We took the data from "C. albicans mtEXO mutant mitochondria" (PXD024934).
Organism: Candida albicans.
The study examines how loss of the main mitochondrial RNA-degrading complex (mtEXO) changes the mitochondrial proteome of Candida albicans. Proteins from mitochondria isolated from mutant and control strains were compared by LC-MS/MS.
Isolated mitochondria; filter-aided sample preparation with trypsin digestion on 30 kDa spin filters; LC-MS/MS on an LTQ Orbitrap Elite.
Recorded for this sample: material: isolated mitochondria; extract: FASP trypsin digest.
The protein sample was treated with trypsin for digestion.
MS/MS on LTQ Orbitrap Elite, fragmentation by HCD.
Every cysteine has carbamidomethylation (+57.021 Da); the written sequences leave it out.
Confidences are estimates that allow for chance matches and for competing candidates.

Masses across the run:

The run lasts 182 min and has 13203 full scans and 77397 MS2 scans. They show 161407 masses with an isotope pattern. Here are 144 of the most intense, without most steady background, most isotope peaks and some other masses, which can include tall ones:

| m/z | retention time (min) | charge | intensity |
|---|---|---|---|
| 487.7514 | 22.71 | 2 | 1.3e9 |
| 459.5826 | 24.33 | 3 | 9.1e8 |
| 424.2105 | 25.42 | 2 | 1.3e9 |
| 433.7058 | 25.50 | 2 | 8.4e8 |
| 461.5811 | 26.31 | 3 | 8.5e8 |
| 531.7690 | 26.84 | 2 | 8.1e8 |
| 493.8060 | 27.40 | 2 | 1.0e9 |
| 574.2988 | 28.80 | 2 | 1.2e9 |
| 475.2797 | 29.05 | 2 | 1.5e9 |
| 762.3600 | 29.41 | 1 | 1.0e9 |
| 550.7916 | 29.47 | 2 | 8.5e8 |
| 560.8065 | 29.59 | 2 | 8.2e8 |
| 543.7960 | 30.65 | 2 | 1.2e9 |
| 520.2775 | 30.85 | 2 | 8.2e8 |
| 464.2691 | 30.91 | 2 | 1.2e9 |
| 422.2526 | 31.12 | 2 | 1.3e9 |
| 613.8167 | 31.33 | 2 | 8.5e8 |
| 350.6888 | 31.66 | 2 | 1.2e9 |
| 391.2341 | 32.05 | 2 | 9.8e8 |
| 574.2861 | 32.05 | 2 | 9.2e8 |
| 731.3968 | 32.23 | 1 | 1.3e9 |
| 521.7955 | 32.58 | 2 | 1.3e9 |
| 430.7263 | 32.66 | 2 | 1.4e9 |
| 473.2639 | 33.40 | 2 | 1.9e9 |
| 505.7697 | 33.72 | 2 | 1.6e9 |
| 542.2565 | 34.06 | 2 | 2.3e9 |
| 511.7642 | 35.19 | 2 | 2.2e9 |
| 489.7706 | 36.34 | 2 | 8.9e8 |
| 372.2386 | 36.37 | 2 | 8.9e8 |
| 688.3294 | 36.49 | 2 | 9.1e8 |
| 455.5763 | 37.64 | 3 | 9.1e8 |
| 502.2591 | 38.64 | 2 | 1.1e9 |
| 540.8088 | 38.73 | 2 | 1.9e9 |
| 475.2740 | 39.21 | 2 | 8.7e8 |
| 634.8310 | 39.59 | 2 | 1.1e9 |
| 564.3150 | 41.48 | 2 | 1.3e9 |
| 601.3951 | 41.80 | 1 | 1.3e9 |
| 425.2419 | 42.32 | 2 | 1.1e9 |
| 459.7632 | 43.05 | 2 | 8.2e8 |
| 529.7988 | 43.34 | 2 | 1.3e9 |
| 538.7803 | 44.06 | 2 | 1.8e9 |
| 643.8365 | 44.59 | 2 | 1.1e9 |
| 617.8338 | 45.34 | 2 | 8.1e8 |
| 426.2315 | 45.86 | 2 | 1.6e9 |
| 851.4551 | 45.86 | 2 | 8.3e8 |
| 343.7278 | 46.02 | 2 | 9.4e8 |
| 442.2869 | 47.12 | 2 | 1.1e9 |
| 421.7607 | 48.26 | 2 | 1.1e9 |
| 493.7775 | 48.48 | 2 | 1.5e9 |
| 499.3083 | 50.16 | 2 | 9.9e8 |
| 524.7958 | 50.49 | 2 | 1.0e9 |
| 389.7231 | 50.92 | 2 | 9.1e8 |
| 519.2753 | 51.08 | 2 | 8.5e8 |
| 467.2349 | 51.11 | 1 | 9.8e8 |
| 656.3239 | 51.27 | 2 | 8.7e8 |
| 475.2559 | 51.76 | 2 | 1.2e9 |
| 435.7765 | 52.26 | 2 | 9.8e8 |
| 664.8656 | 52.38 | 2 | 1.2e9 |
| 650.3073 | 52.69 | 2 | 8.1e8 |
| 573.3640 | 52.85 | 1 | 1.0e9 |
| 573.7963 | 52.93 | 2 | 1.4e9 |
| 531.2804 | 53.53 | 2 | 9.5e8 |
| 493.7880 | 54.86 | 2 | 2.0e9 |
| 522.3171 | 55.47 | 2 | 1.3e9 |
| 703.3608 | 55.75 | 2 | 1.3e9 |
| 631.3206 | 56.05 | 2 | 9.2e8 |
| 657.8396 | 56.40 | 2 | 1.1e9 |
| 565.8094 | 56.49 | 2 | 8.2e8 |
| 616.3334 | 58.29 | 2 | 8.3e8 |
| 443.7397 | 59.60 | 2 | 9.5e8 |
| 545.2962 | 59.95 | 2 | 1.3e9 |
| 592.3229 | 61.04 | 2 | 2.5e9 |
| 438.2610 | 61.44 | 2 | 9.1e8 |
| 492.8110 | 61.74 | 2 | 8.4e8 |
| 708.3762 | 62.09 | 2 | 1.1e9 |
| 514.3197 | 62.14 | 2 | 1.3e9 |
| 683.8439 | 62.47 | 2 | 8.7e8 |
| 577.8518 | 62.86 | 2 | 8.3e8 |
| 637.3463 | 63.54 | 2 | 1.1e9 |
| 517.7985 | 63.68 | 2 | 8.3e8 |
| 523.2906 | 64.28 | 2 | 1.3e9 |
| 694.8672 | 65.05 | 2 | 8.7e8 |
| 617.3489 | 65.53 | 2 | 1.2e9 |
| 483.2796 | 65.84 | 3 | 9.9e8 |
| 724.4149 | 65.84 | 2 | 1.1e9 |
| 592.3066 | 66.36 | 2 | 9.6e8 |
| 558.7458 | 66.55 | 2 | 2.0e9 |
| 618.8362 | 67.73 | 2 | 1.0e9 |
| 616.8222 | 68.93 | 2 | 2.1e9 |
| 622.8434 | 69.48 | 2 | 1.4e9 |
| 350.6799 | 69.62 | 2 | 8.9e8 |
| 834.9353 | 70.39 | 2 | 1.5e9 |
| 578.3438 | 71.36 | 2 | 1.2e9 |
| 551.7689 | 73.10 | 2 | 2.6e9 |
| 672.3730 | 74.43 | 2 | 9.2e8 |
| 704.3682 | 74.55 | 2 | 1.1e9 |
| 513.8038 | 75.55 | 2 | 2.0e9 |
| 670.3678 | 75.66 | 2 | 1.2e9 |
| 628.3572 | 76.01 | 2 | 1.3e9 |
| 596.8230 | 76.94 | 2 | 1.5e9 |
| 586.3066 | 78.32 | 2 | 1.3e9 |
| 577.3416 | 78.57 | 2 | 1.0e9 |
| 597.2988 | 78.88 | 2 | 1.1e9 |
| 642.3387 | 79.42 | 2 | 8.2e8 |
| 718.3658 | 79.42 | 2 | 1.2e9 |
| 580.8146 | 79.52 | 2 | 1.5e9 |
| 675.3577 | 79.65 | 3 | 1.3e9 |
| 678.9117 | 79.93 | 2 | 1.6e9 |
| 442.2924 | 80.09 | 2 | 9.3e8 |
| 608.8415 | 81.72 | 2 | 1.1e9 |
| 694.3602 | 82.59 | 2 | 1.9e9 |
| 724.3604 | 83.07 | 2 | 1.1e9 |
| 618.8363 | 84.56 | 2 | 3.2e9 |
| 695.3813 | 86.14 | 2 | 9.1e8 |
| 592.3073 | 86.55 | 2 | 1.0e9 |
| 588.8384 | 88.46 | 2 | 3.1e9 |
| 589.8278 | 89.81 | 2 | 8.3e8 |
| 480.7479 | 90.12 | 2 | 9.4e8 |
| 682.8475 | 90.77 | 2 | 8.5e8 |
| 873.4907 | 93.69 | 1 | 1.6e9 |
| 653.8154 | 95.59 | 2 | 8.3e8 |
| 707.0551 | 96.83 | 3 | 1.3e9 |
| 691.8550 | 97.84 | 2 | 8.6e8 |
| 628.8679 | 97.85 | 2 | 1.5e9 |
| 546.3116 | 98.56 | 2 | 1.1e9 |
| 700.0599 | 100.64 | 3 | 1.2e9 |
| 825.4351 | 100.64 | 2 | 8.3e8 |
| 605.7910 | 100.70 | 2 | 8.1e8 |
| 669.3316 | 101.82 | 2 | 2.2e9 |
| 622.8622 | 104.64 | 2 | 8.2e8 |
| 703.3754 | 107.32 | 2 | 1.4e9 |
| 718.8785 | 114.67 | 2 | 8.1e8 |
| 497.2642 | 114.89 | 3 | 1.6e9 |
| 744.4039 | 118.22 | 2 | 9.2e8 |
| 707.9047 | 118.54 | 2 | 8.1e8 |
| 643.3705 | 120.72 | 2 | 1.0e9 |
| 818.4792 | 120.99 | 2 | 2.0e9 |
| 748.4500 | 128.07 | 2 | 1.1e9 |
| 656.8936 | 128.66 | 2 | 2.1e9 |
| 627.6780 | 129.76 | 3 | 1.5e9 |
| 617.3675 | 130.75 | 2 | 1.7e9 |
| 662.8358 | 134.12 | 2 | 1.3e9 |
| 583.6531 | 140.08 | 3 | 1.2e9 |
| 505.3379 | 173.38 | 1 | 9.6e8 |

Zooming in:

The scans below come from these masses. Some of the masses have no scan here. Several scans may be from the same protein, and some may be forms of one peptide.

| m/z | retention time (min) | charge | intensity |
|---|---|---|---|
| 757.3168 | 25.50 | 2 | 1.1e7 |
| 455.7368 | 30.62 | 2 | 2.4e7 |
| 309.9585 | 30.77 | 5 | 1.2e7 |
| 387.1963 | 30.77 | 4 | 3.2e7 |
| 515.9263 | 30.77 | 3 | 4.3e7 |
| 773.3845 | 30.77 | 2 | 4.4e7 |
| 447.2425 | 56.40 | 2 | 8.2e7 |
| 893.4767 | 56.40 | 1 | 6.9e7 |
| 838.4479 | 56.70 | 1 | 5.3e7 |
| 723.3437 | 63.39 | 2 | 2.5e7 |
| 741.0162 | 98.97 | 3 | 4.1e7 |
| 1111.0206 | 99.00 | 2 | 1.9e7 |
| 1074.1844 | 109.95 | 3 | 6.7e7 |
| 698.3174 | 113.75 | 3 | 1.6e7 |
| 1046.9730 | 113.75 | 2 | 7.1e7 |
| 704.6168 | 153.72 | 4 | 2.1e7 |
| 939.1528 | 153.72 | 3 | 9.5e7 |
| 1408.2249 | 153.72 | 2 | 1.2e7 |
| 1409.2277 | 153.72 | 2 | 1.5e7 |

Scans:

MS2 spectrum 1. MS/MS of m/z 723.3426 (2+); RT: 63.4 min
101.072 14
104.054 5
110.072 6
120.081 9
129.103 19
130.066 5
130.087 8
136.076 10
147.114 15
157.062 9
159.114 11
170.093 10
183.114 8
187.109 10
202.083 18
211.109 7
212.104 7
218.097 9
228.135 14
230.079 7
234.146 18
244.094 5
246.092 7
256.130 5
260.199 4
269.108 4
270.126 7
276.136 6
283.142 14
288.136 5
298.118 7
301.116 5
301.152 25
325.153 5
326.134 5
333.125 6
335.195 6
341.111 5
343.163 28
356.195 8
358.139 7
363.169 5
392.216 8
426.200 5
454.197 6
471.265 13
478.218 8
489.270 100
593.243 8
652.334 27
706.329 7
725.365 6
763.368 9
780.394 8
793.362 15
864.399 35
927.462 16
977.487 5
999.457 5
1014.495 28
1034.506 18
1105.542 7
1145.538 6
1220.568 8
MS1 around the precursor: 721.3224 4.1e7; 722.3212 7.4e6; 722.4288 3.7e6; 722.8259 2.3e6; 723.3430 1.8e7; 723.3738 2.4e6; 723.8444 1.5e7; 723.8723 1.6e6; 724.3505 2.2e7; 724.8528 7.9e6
Peaks accounted for:
mz,ion
101.072,immonium Q
104.054,immonium M
120.081,immonium F
129.103,y(1)-H2O
130.087,y(1)-NH3
136.076,immonium Y
147.114,y(1)
159.114,a(2)
187.109,b(2)
202.083,internal SN
218.097,internal NM-CO
234.146,y(2)
246.092,internal NM
256.130,internal PGT
276.136,internal FQ
283.142,b(3)-H2O
301.152,b(3)
333.125,internal SNM
335.195,y(3)
343.163,internal PGTS
363.169,internal SFQ
392.216,y(4)
489.270,y(5)
652.334,y(6)
763.368,y(7)-NH3
780.394,y(7)
927.462,y(8)
1014.495,y(9)
1145.538,y(10)
Potential peptides:
  VSNMSFQYPGTSK	confident, 99%
Source protein: Elongation factor 3 (CEF3, P25997)

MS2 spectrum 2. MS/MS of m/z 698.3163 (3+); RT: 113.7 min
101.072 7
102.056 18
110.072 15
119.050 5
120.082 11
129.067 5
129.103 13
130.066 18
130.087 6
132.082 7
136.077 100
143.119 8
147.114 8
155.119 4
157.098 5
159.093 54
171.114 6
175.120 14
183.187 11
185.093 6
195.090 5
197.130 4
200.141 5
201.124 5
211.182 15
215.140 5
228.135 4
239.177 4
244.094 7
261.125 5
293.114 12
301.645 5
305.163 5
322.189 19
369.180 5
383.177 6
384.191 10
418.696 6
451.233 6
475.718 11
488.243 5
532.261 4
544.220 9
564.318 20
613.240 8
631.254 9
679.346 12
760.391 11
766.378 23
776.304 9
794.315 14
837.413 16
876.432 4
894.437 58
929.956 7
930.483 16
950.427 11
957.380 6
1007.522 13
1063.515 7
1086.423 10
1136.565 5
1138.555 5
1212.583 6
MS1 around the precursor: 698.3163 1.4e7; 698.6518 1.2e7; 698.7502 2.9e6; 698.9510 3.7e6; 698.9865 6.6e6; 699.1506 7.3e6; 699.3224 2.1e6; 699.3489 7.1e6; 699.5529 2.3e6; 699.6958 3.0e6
Peaks accounted for:
mz,ion
101.072,immonium Q
102.056,immonium E
120.082,immonium F
129.067,internal GA
136.077,immonium Y
143.119,internal LG-CO
157.098,internal PS-CO
171.114,internal LG
175.120,y(1)
185.093,internal PS
293.114,internal YE
305.163,y(2)-NH3
322.189,y(2)
384.191,internal PSAQ
451.233,y(3)
544.220,b(5)
564.318,y(4)
613.240,b(6)-H2O
631.254,b(6)
679.346,y(5)
766.378,y(6)
776.304,b(7)-H2O
794.315,b(7)
837.413,y(7)
876.432,y(8)-H2O
894.437,y(8)
957.380,b(8)
1007.522,y(9)
1086.423,b(9)
1136.565,y(10)
Potential peptides:
  CPSAQSYYELGASDLEFR	confident, 99%
Source protein: Elongation factor 3 (CEF3, P25997)
Probable co-eluting peptide: GHGHVNYANIPSVMYTHPEVAWVGLNEEQLK [z=5] - y(1) 147.114, b(2) 195.090, b(5) 488.243, y(6) 760.391, b(9) 950.427, b(10) 1063.515

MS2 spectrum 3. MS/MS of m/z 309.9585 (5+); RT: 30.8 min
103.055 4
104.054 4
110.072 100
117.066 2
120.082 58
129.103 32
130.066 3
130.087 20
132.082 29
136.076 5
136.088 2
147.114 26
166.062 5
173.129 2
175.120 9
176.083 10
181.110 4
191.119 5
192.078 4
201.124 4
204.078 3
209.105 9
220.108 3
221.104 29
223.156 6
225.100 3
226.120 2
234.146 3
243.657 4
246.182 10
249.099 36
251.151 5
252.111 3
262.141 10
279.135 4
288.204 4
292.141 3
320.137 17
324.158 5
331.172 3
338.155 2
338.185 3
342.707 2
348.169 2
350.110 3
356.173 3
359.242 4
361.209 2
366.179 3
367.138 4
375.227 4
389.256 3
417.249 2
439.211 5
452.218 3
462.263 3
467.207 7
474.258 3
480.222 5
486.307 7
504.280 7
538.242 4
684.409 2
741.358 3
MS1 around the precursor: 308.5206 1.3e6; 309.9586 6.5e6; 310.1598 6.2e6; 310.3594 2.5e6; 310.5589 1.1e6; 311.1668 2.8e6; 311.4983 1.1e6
Peaks accounted for:
mz,ion
110.072,immonium H
120.082,immonium F
129.103,y(1)-H2O
130.087,y(1)-NH3
147.114,y(1)
181.110,internal HA-CO
209.105,internal HA
223.156,internal HI-CO
249.099,b(2)-NH3
251.151,internal HI
252.111,internal NH
262.141,y(2)
320.137,b(3)-NH3
331.172,y(8)+++
338.155,b(6)-NH3++
356.173,internal HAF
366.179,internal HID
367.138,internal DNH
375.227,y(3)
467.207,b(4)-NH3
480.222,internal HIDN
538.242,b(5)-NH3
741.358,y(6)
Potential peptides:
  QHAFAHIDNHLDK	probable, 90%
Source protein: Elongation factor 3 (CEF3, P25997)

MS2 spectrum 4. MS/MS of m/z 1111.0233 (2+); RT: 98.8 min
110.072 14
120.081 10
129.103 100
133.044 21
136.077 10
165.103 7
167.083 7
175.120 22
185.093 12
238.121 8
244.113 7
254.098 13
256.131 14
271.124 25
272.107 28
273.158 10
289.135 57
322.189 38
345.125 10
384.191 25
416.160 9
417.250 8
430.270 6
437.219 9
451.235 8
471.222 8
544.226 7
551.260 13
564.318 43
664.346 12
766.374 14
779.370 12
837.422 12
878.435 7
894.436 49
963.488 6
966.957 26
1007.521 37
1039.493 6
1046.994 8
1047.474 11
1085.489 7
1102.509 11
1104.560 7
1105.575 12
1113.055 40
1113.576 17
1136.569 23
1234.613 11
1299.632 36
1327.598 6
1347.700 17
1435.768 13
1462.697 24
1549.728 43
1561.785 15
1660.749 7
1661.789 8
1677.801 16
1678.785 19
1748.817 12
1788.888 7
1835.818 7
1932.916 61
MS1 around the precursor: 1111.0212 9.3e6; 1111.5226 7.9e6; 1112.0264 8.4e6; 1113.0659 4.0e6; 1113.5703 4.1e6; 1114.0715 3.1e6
Compared with scan 2, the neutral mass is about 128.10 Da heavier. Shared peaks include scan 2's y(2), y(3), y(4), y(6), y(7), y(8), y(9) and y(10). Moved by the same mass: that scan's b(8) to 1085.489 (b(9) here).
Peaks accounted for:
mz,ion
120.081,immonium F
133.044,immonium C(cam)
136.077,immonium Y
167.083,internal PS-H2O
175.120,y(1)
185.093,internal PS
238.121,internal PSA-H2O
256.131,internal PSA
271.124,b(2)-H2O
272.107,b(2)-NH3
289.135,b(2)
322.189,y(2)
345.125,internal CPS
384.191,internal PSAQ
416.160,internal CPSA
451.235,y(3)
471.222,internal PSAQS
564.318,y(4)
766.374,y(6)
837.422,y(7)
894.436,y(8)
966.957,y(17)++
1007.521,y(9)
1085.489,b(9)
1102.509,parent-NH3++
1136.569,y(10)
1299.632,y(11)
1327.598,b(11)
1462.697,y(12)
1549.728,y(13)
1660.749,y(14)-NH3
1677.801,y(14)
1748.817,y(15)
1932.916,y(17)
Potential peptides:
  KCPSAQSYYELGASDLEFR	confident, 99%
Source protein: Elongation factor 3 (CEF3, P25997)

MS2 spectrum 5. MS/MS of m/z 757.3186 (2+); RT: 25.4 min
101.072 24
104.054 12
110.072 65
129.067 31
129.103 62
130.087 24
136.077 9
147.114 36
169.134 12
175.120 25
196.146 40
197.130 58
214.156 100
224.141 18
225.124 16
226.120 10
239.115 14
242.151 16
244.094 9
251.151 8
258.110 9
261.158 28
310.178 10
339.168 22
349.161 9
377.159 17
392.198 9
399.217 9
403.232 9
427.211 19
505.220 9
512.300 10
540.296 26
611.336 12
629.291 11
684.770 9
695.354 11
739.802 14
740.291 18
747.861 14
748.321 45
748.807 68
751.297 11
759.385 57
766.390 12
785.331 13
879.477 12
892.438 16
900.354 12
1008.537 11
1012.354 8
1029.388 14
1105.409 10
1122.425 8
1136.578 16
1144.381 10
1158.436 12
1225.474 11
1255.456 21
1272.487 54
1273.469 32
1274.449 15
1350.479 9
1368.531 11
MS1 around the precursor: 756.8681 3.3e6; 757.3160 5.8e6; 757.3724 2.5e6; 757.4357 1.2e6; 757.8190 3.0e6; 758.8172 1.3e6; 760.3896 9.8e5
Peaks accounted for:
mz,ion
101.072,a(1)
104.054,immonium M
129.103,y(1)-H2O
130.087,y(1)-NH3
147.114,y(1)
214.156,a(2)
224.141,b(2)-H2O
225.124,b(2)-NH3
242.151,b(2)
244.094,internal NE
258.110,internal EQ
261.158,y(2)
339.168,b(3)-NH3
392.198,y(3)
684.770,y(11)-NH3++
748.321,parent-H2O++
748.807,parent-NH3++
751.297,b(6)
900.354,y(7)
1029.388,y(8)
1105.409,b(9)-NH3
1122.425,b(9)
1158.436,y(9)
1255.456,y(10)-NH3
1272.487,y(10)
1350.479,b(11)-NH3
1368.531,y(11)-NH3
Potential peptides:
  QINEEDEQNMNK with a sodium ion in place of a proton (+21.982 Da) (unlocalised)	probable, 90%
Source protein: Elongation factor 3 (CEF3, P25997)

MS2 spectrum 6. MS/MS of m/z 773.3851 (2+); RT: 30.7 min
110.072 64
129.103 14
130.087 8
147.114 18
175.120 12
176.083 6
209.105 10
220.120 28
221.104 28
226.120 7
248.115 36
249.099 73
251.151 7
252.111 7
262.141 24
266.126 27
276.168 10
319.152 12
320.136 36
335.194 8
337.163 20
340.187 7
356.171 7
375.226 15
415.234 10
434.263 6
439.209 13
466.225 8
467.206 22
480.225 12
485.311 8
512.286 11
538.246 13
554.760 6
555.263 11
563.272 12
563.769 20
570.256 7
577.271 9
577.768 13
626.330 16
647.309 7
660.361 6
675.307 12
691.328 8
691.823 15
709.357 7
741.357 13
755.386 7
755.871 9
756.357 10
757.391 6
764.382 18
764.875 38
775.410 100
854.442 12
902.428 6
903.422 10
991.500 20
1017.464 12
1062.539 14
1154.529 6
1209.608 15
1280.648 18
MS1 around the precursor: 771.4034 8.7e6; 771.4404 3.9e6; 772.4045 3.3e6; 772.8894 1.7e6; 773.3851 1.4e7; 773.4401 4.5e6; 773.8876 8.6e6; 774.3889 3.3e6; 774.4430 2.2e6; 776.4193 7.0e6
The same neutral mass as scan 3, at another charge and at about the same time. Recurring here: that scan's y(1), y(2), y(3) and y(6).
Peaks accounted for:
mz,ion
110.072,immonium H
129.103,y(1)-H2O
130.087,y(1)-NH3
147.114,y(1)
209.105,internal HA
248.115,b(2)-H2O
249.099,b(2)-NH3
251.151,internal HI
252.111,internal NH
262.141,y(2)
266.126,b(2)
319.152,b(3)-H2O
320.136,b(3)-NH3
337.163,b(3)
356.171,internal HAF
375.226,y(3)
466.225,b(4)-H2O
467.206,b(4)-NH3
480.225,internal HIDN
512.286,y(4)
538.246,b(5)-NH3
577.271,b(10)-H2O++
577.768,b(10)-NH3++
626.330,y(5)
675.307,b(6)-NH3
691.328,b(12)-H2O++
691.823,b(12)-NH3++
709.357,y(12)++
741.357,y(6)
764.382,parent-H2O++
764.875,parent-NH3++
854.442,y(7)
902.428,b(8)-H2O
903.422,b(8)-NH3
991.500,y(8)
1017.464,b(9)-NH3
1062.539,y(9)
1154.529,b(10)-NH3
1209.608,y(10)
1280.648,y(11)
Potential peptides:
  QHAFAHIDNHLDK	confident, 99%
Source protein: Elongation factor 3 (CEF3, P25997)

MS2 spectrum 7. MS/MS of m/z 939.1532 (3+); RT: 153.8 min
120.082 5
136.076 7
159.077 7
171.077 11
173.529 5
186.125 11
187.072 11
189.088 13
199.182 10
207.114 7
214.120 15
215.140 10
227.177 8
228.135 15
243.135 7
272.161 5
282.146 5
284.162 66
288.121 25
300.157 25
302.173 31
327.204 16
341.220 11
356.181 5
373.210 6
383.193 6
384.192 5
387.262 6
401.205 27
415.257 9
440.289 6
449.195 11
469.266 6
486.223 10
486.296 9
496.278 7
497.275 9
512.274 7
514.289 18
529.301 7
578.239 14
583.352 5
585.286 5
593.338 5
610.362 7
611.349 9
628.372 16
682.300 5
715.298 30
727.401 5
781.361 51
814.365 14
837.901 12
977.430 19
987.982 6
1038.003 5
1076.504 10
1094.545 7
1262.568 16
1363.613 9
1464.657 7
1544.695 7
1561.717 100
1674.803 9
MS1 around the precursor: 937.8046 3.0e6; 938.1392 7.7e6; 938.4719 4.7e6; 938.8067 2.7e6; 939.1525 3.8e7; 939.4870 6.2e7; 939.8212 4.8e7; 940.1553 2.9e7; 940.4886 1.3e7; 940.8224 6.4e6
Peaks accounted for:
mz,ion
136.076,immonium Y
159.077,internal TG
171.077,b(2)-H2O
186.125,internal NV-CO
187.072,internal GE
189.088,b(2)
199.182,internal LI-CO
214.120,internal NV
215.140,internal TL
227.177,internal LI
228.135,internal IN
243.135,internal EL
272.161,internal LTG
282.146,internal GEL-H2O
284.162,b(3)-H2O
288.121,internal TGE
300.157,internal GEL
302.173,b(3)
327.204,internal INV
341.220,internal LIN
387.262,a(4)
401.205,internal LTGE
415.257,b(4)
440.289,internal LINV
449.195,y(3)
486.223,internal PTTGE
512.274,b(5)-NH3
529.301,b(5)
578.239,y(4)
610.362,b(6)-H2O
611.349,b(6)-NH3
628.372,b(6)
715.298,y(5)
781.361,y(13)++
814.365,y(6)
837.901,y(14)++
977.430,y(7)
1038.003,y(18)++
1076.504,y(8)
1094.545,y(19)++
1262.568,y(10)
1363.613,y(11)
1464.657,y(12)
1544.695,y(13)-NH3
1561.717,y(13)
1674.803,y(14)
Potential peptides:
  STLINVLTGELLPTTGEVYVHENCR	confident, 99%
Source protein: Elongation factor 3 (CEF3, P25997)

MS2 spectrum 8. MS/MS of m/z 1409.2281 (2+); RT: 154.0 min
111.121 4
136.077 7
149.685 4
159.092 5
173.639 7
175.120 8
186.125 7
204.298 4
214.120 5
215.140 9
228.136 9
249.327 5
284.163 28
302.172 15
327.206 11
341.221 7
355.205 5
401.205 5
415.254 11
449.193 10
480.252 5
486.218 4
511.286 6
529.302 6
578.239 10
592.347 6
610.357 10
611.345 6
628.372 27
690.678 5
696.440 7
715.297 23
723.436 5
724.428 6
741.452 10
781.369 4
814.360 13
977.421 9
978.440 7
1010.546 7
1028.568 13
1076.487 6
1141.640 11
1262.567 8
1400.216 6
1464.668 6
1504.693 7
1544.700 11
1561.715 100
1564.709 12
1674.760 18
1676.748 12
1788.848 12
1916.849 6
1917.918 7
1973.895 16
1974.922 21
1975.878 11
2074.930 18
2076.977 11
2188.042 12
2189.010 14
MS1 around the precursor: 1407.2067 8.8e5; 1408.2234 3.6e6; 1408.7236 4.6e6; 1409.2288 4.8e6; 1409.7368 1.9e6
Peaks accounted for:
mz,ion
136.077,immonium Y
175.120,y(1)
186.125,internal NV-CO
214.120,internal NV
215.140,internal TL
228.136,internal IN
284.163,b(3)-H2O
302.172,b(3)
327.206,internal INV
341.221,internal LIN
401.205,internal LTGE
415.254,b(4)
449.193,y(3)
486.218,internal PTTGE
511.286,b(5)-H2O
529.302,b(5)
578.239,y(4)
610.357,b(6)-H2O
611.345,b(6)-NH3
628.372,b(6)
715.297,y(5)
723.436,b(7)-H2O
724.428,b(7)-NH3
741.452,b(7)
781.369,y(13)++
814.360,y(6)
977.421,y(7)
1010.546,b(10)-H2O
1028.568,b(10)
1076.487,y(8)
1141.640,b(11)
1262.567,y(10)
1464.668,y(12)
1544.700,y(13)-NH3
1561.715,y(13)
1674.760,y(14)
2188.042,y(19)
Potential peptides:
  STLINVLTGELLPTTGEVYVHENCR as its M+2 isotope	confident, 99%
Source protein: Elongation factor 3 (CEF3, P25997)

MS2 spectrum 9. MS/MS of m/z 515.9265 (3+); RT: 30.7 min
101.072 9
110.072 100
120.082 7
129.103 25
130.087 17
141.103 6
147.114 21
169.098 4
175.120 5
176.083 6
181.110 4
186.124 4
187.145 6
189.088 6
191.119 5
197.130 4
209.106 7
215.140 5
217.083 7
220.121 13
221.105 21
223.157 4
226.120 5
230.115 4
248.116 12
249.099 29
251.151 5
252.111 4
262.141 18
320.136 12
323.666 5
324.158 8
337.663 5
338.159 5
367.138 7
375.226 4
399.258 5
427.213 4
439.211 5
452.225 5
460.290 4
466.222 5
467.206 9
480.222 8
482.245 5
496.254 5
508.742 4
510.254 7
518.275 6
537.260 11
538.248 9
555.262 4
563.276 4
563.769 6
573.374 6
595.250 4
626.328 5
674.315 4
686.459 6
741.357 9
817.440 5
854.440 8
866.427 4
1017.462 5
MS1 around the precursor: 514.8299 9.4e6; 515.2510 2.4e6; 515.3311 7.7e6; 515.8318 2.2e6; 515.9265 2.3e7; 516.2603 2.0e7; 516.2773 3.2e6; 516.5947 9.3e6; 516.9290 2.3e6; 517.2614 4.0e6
Same neutral mass as scan 3, in a different charge state and at about the same time. Shared peaks include scan 3's y(1), y(2), y(3) and y(6).
Peaks accounted for:
mz,ion
101.072,a(1)
110.072,immonium H
120.082,immonium F
129.103,y(1)-H2O
130.087,y(1)-NH3
147.114,y(1)
181.110,internal HA-CO
209.106,internal HA
223.157,internal HI-CO
248.116,b(2)-H2O
249.099,b(2)-NH3
251.151,internal HI
252.111,internal NH
262.141,y(2)
320.136,b(3)-NH3
337.663,b(6)-H2O++
338.159,b(6)-NH3++
367.138,internal DNH
375.226,y(3)
427.213,internal HAFA
466.222,b(4)-H2O
467.206,b(4)-NH3
480.222,internal HIDN
496.254,y(8)++
508.742,b(9)-H2O++
510.254,parent-NH3+++
537.260,b(5)-H2O
538.248,b(5)-NH3
626.328,y(5)
674.315,b(6)-H2O
741.357,y(6)
854.440,y(7)
1017.462,b(9)-NH3
Potential peptides:
  QHAFAHIDNHLDK	confident, 99%
Source protein: Elongation factor 3 (CEF3, P25997)

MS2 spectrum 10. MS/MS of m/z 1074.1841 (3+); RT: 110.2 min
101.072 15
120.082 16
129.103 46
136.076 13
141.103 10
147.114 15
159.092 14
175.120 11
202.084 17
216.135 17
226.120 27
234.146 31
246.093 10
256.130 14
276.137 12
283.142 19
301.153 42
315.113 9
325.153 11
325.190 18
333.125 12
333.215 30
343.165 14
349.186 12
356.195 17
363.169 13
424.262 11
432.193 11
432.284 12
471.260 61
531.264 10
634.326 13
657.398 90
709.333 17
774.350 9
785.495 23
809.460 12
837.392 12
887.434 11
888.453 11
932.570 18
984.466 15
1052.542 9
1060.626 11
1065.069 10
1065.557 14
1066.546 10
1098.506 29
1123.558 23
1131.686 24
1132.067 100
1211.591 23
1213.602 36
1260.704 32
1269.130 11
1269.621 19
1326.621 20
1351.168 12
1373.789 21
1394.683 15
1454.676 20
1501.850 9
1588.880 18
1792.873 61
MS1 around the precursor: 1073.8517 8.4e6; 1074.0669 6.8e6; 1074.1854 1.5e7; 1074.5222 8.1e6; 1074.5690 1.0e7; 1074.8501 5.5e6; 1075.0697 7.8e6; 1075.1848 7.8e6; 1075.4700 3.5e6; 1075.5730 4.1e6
Peaks accounted for:
mz,ion
101.072,immonium Q
120.082,immonium F
136.076,immonium Y
175.120,y(1)
256.130,internal PGT
283.142,b(3)-H2O
301.153,b(3)
315.113,internal SNM-H2O
333.125,internal SNM
343.165,internal DIN
349.186,y(3)
363.169,internal SFQ
432.193,b(4)
471.260,internal PGTSK
709.333,y(6)
837.392,y(7)
984.466,y(8)
1098.506,y(9)
1123.558,y(20)-NH3++
1132.067,y(20)++
1211.591,y(10)
1213.602,y(21)++
1269.130,y(22)-NH3++
1269.621,y(22)-NH3++ isotope
1326.621,y(11)
1351.168,y(23)++
1394.683,y(24)++
1454.676,y(12)
1792.873,y(15)
Potential peptides:
  VSNMSFQYPGTSKPQIQDINFQCSLSSR as its M+1 isotope	confident, 99%
Source protein: Elongation factor 3 (CEF3, P25997)

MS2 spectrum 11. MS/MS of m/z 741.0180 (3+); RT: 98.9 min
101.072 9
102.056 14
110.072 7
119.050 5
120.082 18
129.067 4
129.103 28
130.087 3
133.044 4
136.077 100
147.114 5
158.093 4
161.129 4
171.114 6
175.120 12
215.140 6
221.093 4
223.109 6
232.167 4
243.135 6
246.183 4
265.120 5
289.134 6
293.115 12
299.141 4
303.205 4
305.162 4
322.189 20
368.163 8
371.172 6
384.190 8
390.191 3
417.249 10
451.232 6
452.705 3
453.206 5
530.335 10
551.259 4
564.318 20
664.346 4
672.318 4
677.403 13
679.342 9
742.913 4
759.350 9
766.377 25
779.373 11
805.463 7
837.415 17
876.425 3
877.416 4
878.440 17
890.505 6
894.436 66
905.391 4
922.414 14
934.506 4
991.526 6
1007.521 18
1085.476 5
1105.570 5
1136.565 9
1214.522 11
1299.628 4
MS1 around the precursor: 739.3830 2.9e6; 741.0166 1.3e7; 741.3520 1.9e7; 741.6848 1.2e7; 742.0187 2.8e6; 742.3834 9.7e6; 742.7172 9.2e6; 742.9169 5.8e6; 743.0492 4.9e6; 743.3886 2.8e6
The same neutral mass as scan 4, in a different charge state and at about the same time. Recurring here: scan 4's y(3), y(4), y(6), y(7), y(8), y(9), y(10) and y(11).
Peaks accounted for:
mz,ion
101.072,immonium Q
102.056,immonium E
120.082,immonium F
129.067,internal GA
133.044,immonium C(cam)
136.077,immonium Y
158.093,y(1)-NH3
171.114,internal LG
175.120,y(1)
215.140,internal EL-CO
243.135,internal EL
265.120,internal YE-CO
289.134,b(2)
293.115,internal YE
305.162,y(2)-NH3
322.189,y(2)
371.172,b(7)-H2O++
384.190,internal PSAQ
451.232,y(3)
452.705,b(8)-H2O++
564.318,y(4)
672.318,b(6)
679.342,y(5)
759.350,b(7)
766.377,y(6)
837.415,y(7)
876.425,y(8)-H2O
877.416,y(8)-NH3
894.436,y(8)
905.391,b(8)-NH3
922.414,b(8)
1007.521,y(9)
1085.476,b(9)
1136.565,y(10)
1214.522,b(10)
1299.628,y(11)
Potential peptides:
  KCPSAQSYYELGASDLEFR	confident, 99%
Source protein: Elongation factor 3 (CEF3, P25997)

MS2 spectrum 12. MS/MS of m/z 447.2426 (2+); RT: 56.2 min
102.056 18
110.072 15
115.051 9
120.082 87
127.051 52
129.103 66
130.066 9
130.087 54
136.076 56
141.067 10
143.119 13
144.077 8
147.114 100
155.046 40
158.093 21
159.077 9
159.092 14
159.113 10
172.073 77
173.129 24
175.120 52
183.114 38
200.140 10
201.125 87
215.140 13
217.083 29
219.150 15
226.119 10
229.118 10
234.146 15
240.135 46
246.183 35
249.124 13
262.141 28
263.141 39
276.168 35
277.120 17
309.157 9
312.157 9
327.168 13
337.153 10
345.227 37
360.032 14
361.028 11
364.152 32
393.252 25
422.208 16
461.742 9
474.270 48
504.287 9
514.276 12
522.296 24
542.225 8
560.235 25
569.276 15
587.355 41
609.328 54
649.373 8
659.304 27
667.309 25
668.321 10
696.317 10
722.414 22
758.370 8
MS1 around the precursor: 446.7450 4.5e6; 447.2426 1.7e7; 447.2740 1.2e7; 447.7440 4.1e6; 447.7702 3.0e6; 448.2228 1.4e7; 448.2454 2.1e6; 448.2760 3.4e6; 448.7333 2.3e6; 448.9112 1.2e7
Peaks accounted for:
mz,ion
102.056,immonium E
120.082,immonium F
129.103,y(1)-H2O
130.087,y(1)-NH3
144.077,a(2)
147.114,y(1)
155.046,b(2)-NH3
172.073,b(2)
246.183,y(2)
364.152,internal SEF
393.252,y(3)
504.287,y(4)-H2O
522.296,y(4)
609.328,y(5)
722.414,y(6)
Potential peptides:
  GNLSEFVK	confident, 99%
Source protein: Elongation factor 3 (CEF3, P25997)

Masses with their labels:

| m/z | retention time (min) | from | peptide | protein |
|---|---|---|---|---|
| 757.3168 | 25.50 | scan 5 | QINEEDEQNMNK and a sodium ion in place of a proton (+21.982 Da), position not fixed by the fragments | CEF3 |
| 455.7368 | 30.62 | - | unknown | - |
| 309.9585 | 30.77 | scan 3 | QHAFAHIDNHLDK | CEF3 |
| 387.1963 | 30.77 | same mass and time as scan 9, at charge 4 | QHAFAHIDNHLDK | CEF3 |
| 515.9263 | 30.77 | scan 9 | QHAFAHIDNHLDK | CEF3 |
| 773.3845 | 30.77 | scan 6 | QHAFAHIDNHLDK | CEF3 |
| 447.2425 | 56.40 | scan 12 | GNLSEFVK | CEF3 |
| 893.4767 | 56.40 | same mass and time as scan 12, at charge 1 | GNLSEFVK | CEF3 |
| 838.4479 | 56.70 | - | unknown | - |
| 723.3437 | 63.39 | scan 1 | VSNMSFQYPGTSK | CEF3 |
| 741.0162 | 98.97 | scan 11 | KCPSAQSYYELGASDLEFR | CEF3 |
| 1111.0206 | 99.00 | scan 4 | KCPSAQSYYELGASDLEFR | CEF3 |
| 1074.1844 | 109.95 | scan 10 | VSNMSFQYPGTSKPQIQDINFQCSLSSR as its M+1 isotope | CEF3 |
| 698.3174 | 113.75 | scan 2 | CPSAQSYYELGASDLEFR | CEF3 |
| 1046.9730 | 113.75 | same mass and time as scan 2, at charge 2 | CPSAQSYYELGASDLEFR | CEF3 |
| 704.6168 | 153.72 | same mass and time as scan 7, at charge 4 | STLINVLTGELLPTTGEVYVHENCR | CEF3 |
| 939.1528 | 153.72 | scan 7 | STLINVLTGELLPTTGEVYVHENCR | CEF3 |
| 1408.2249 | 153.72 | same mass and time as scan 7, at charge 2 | STLINVLTGELLPTTGEVYVHENCR | CEF3 |
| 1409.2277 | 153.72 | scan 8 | STLINVLTGELLPTTGEVYVHENCR as its M+2 isotope | CEF3 |

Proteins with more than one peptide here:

- Scans 1, 2, 3, 4, 5, 6, 7, 8, 9, 10, 11 and 12: 8 peptides of Elongation factor 3 (CEF3, P25997). These scans cover residues 628-654, 674-701, 713-737, 743-755 and 780-791 of its 1050 residues.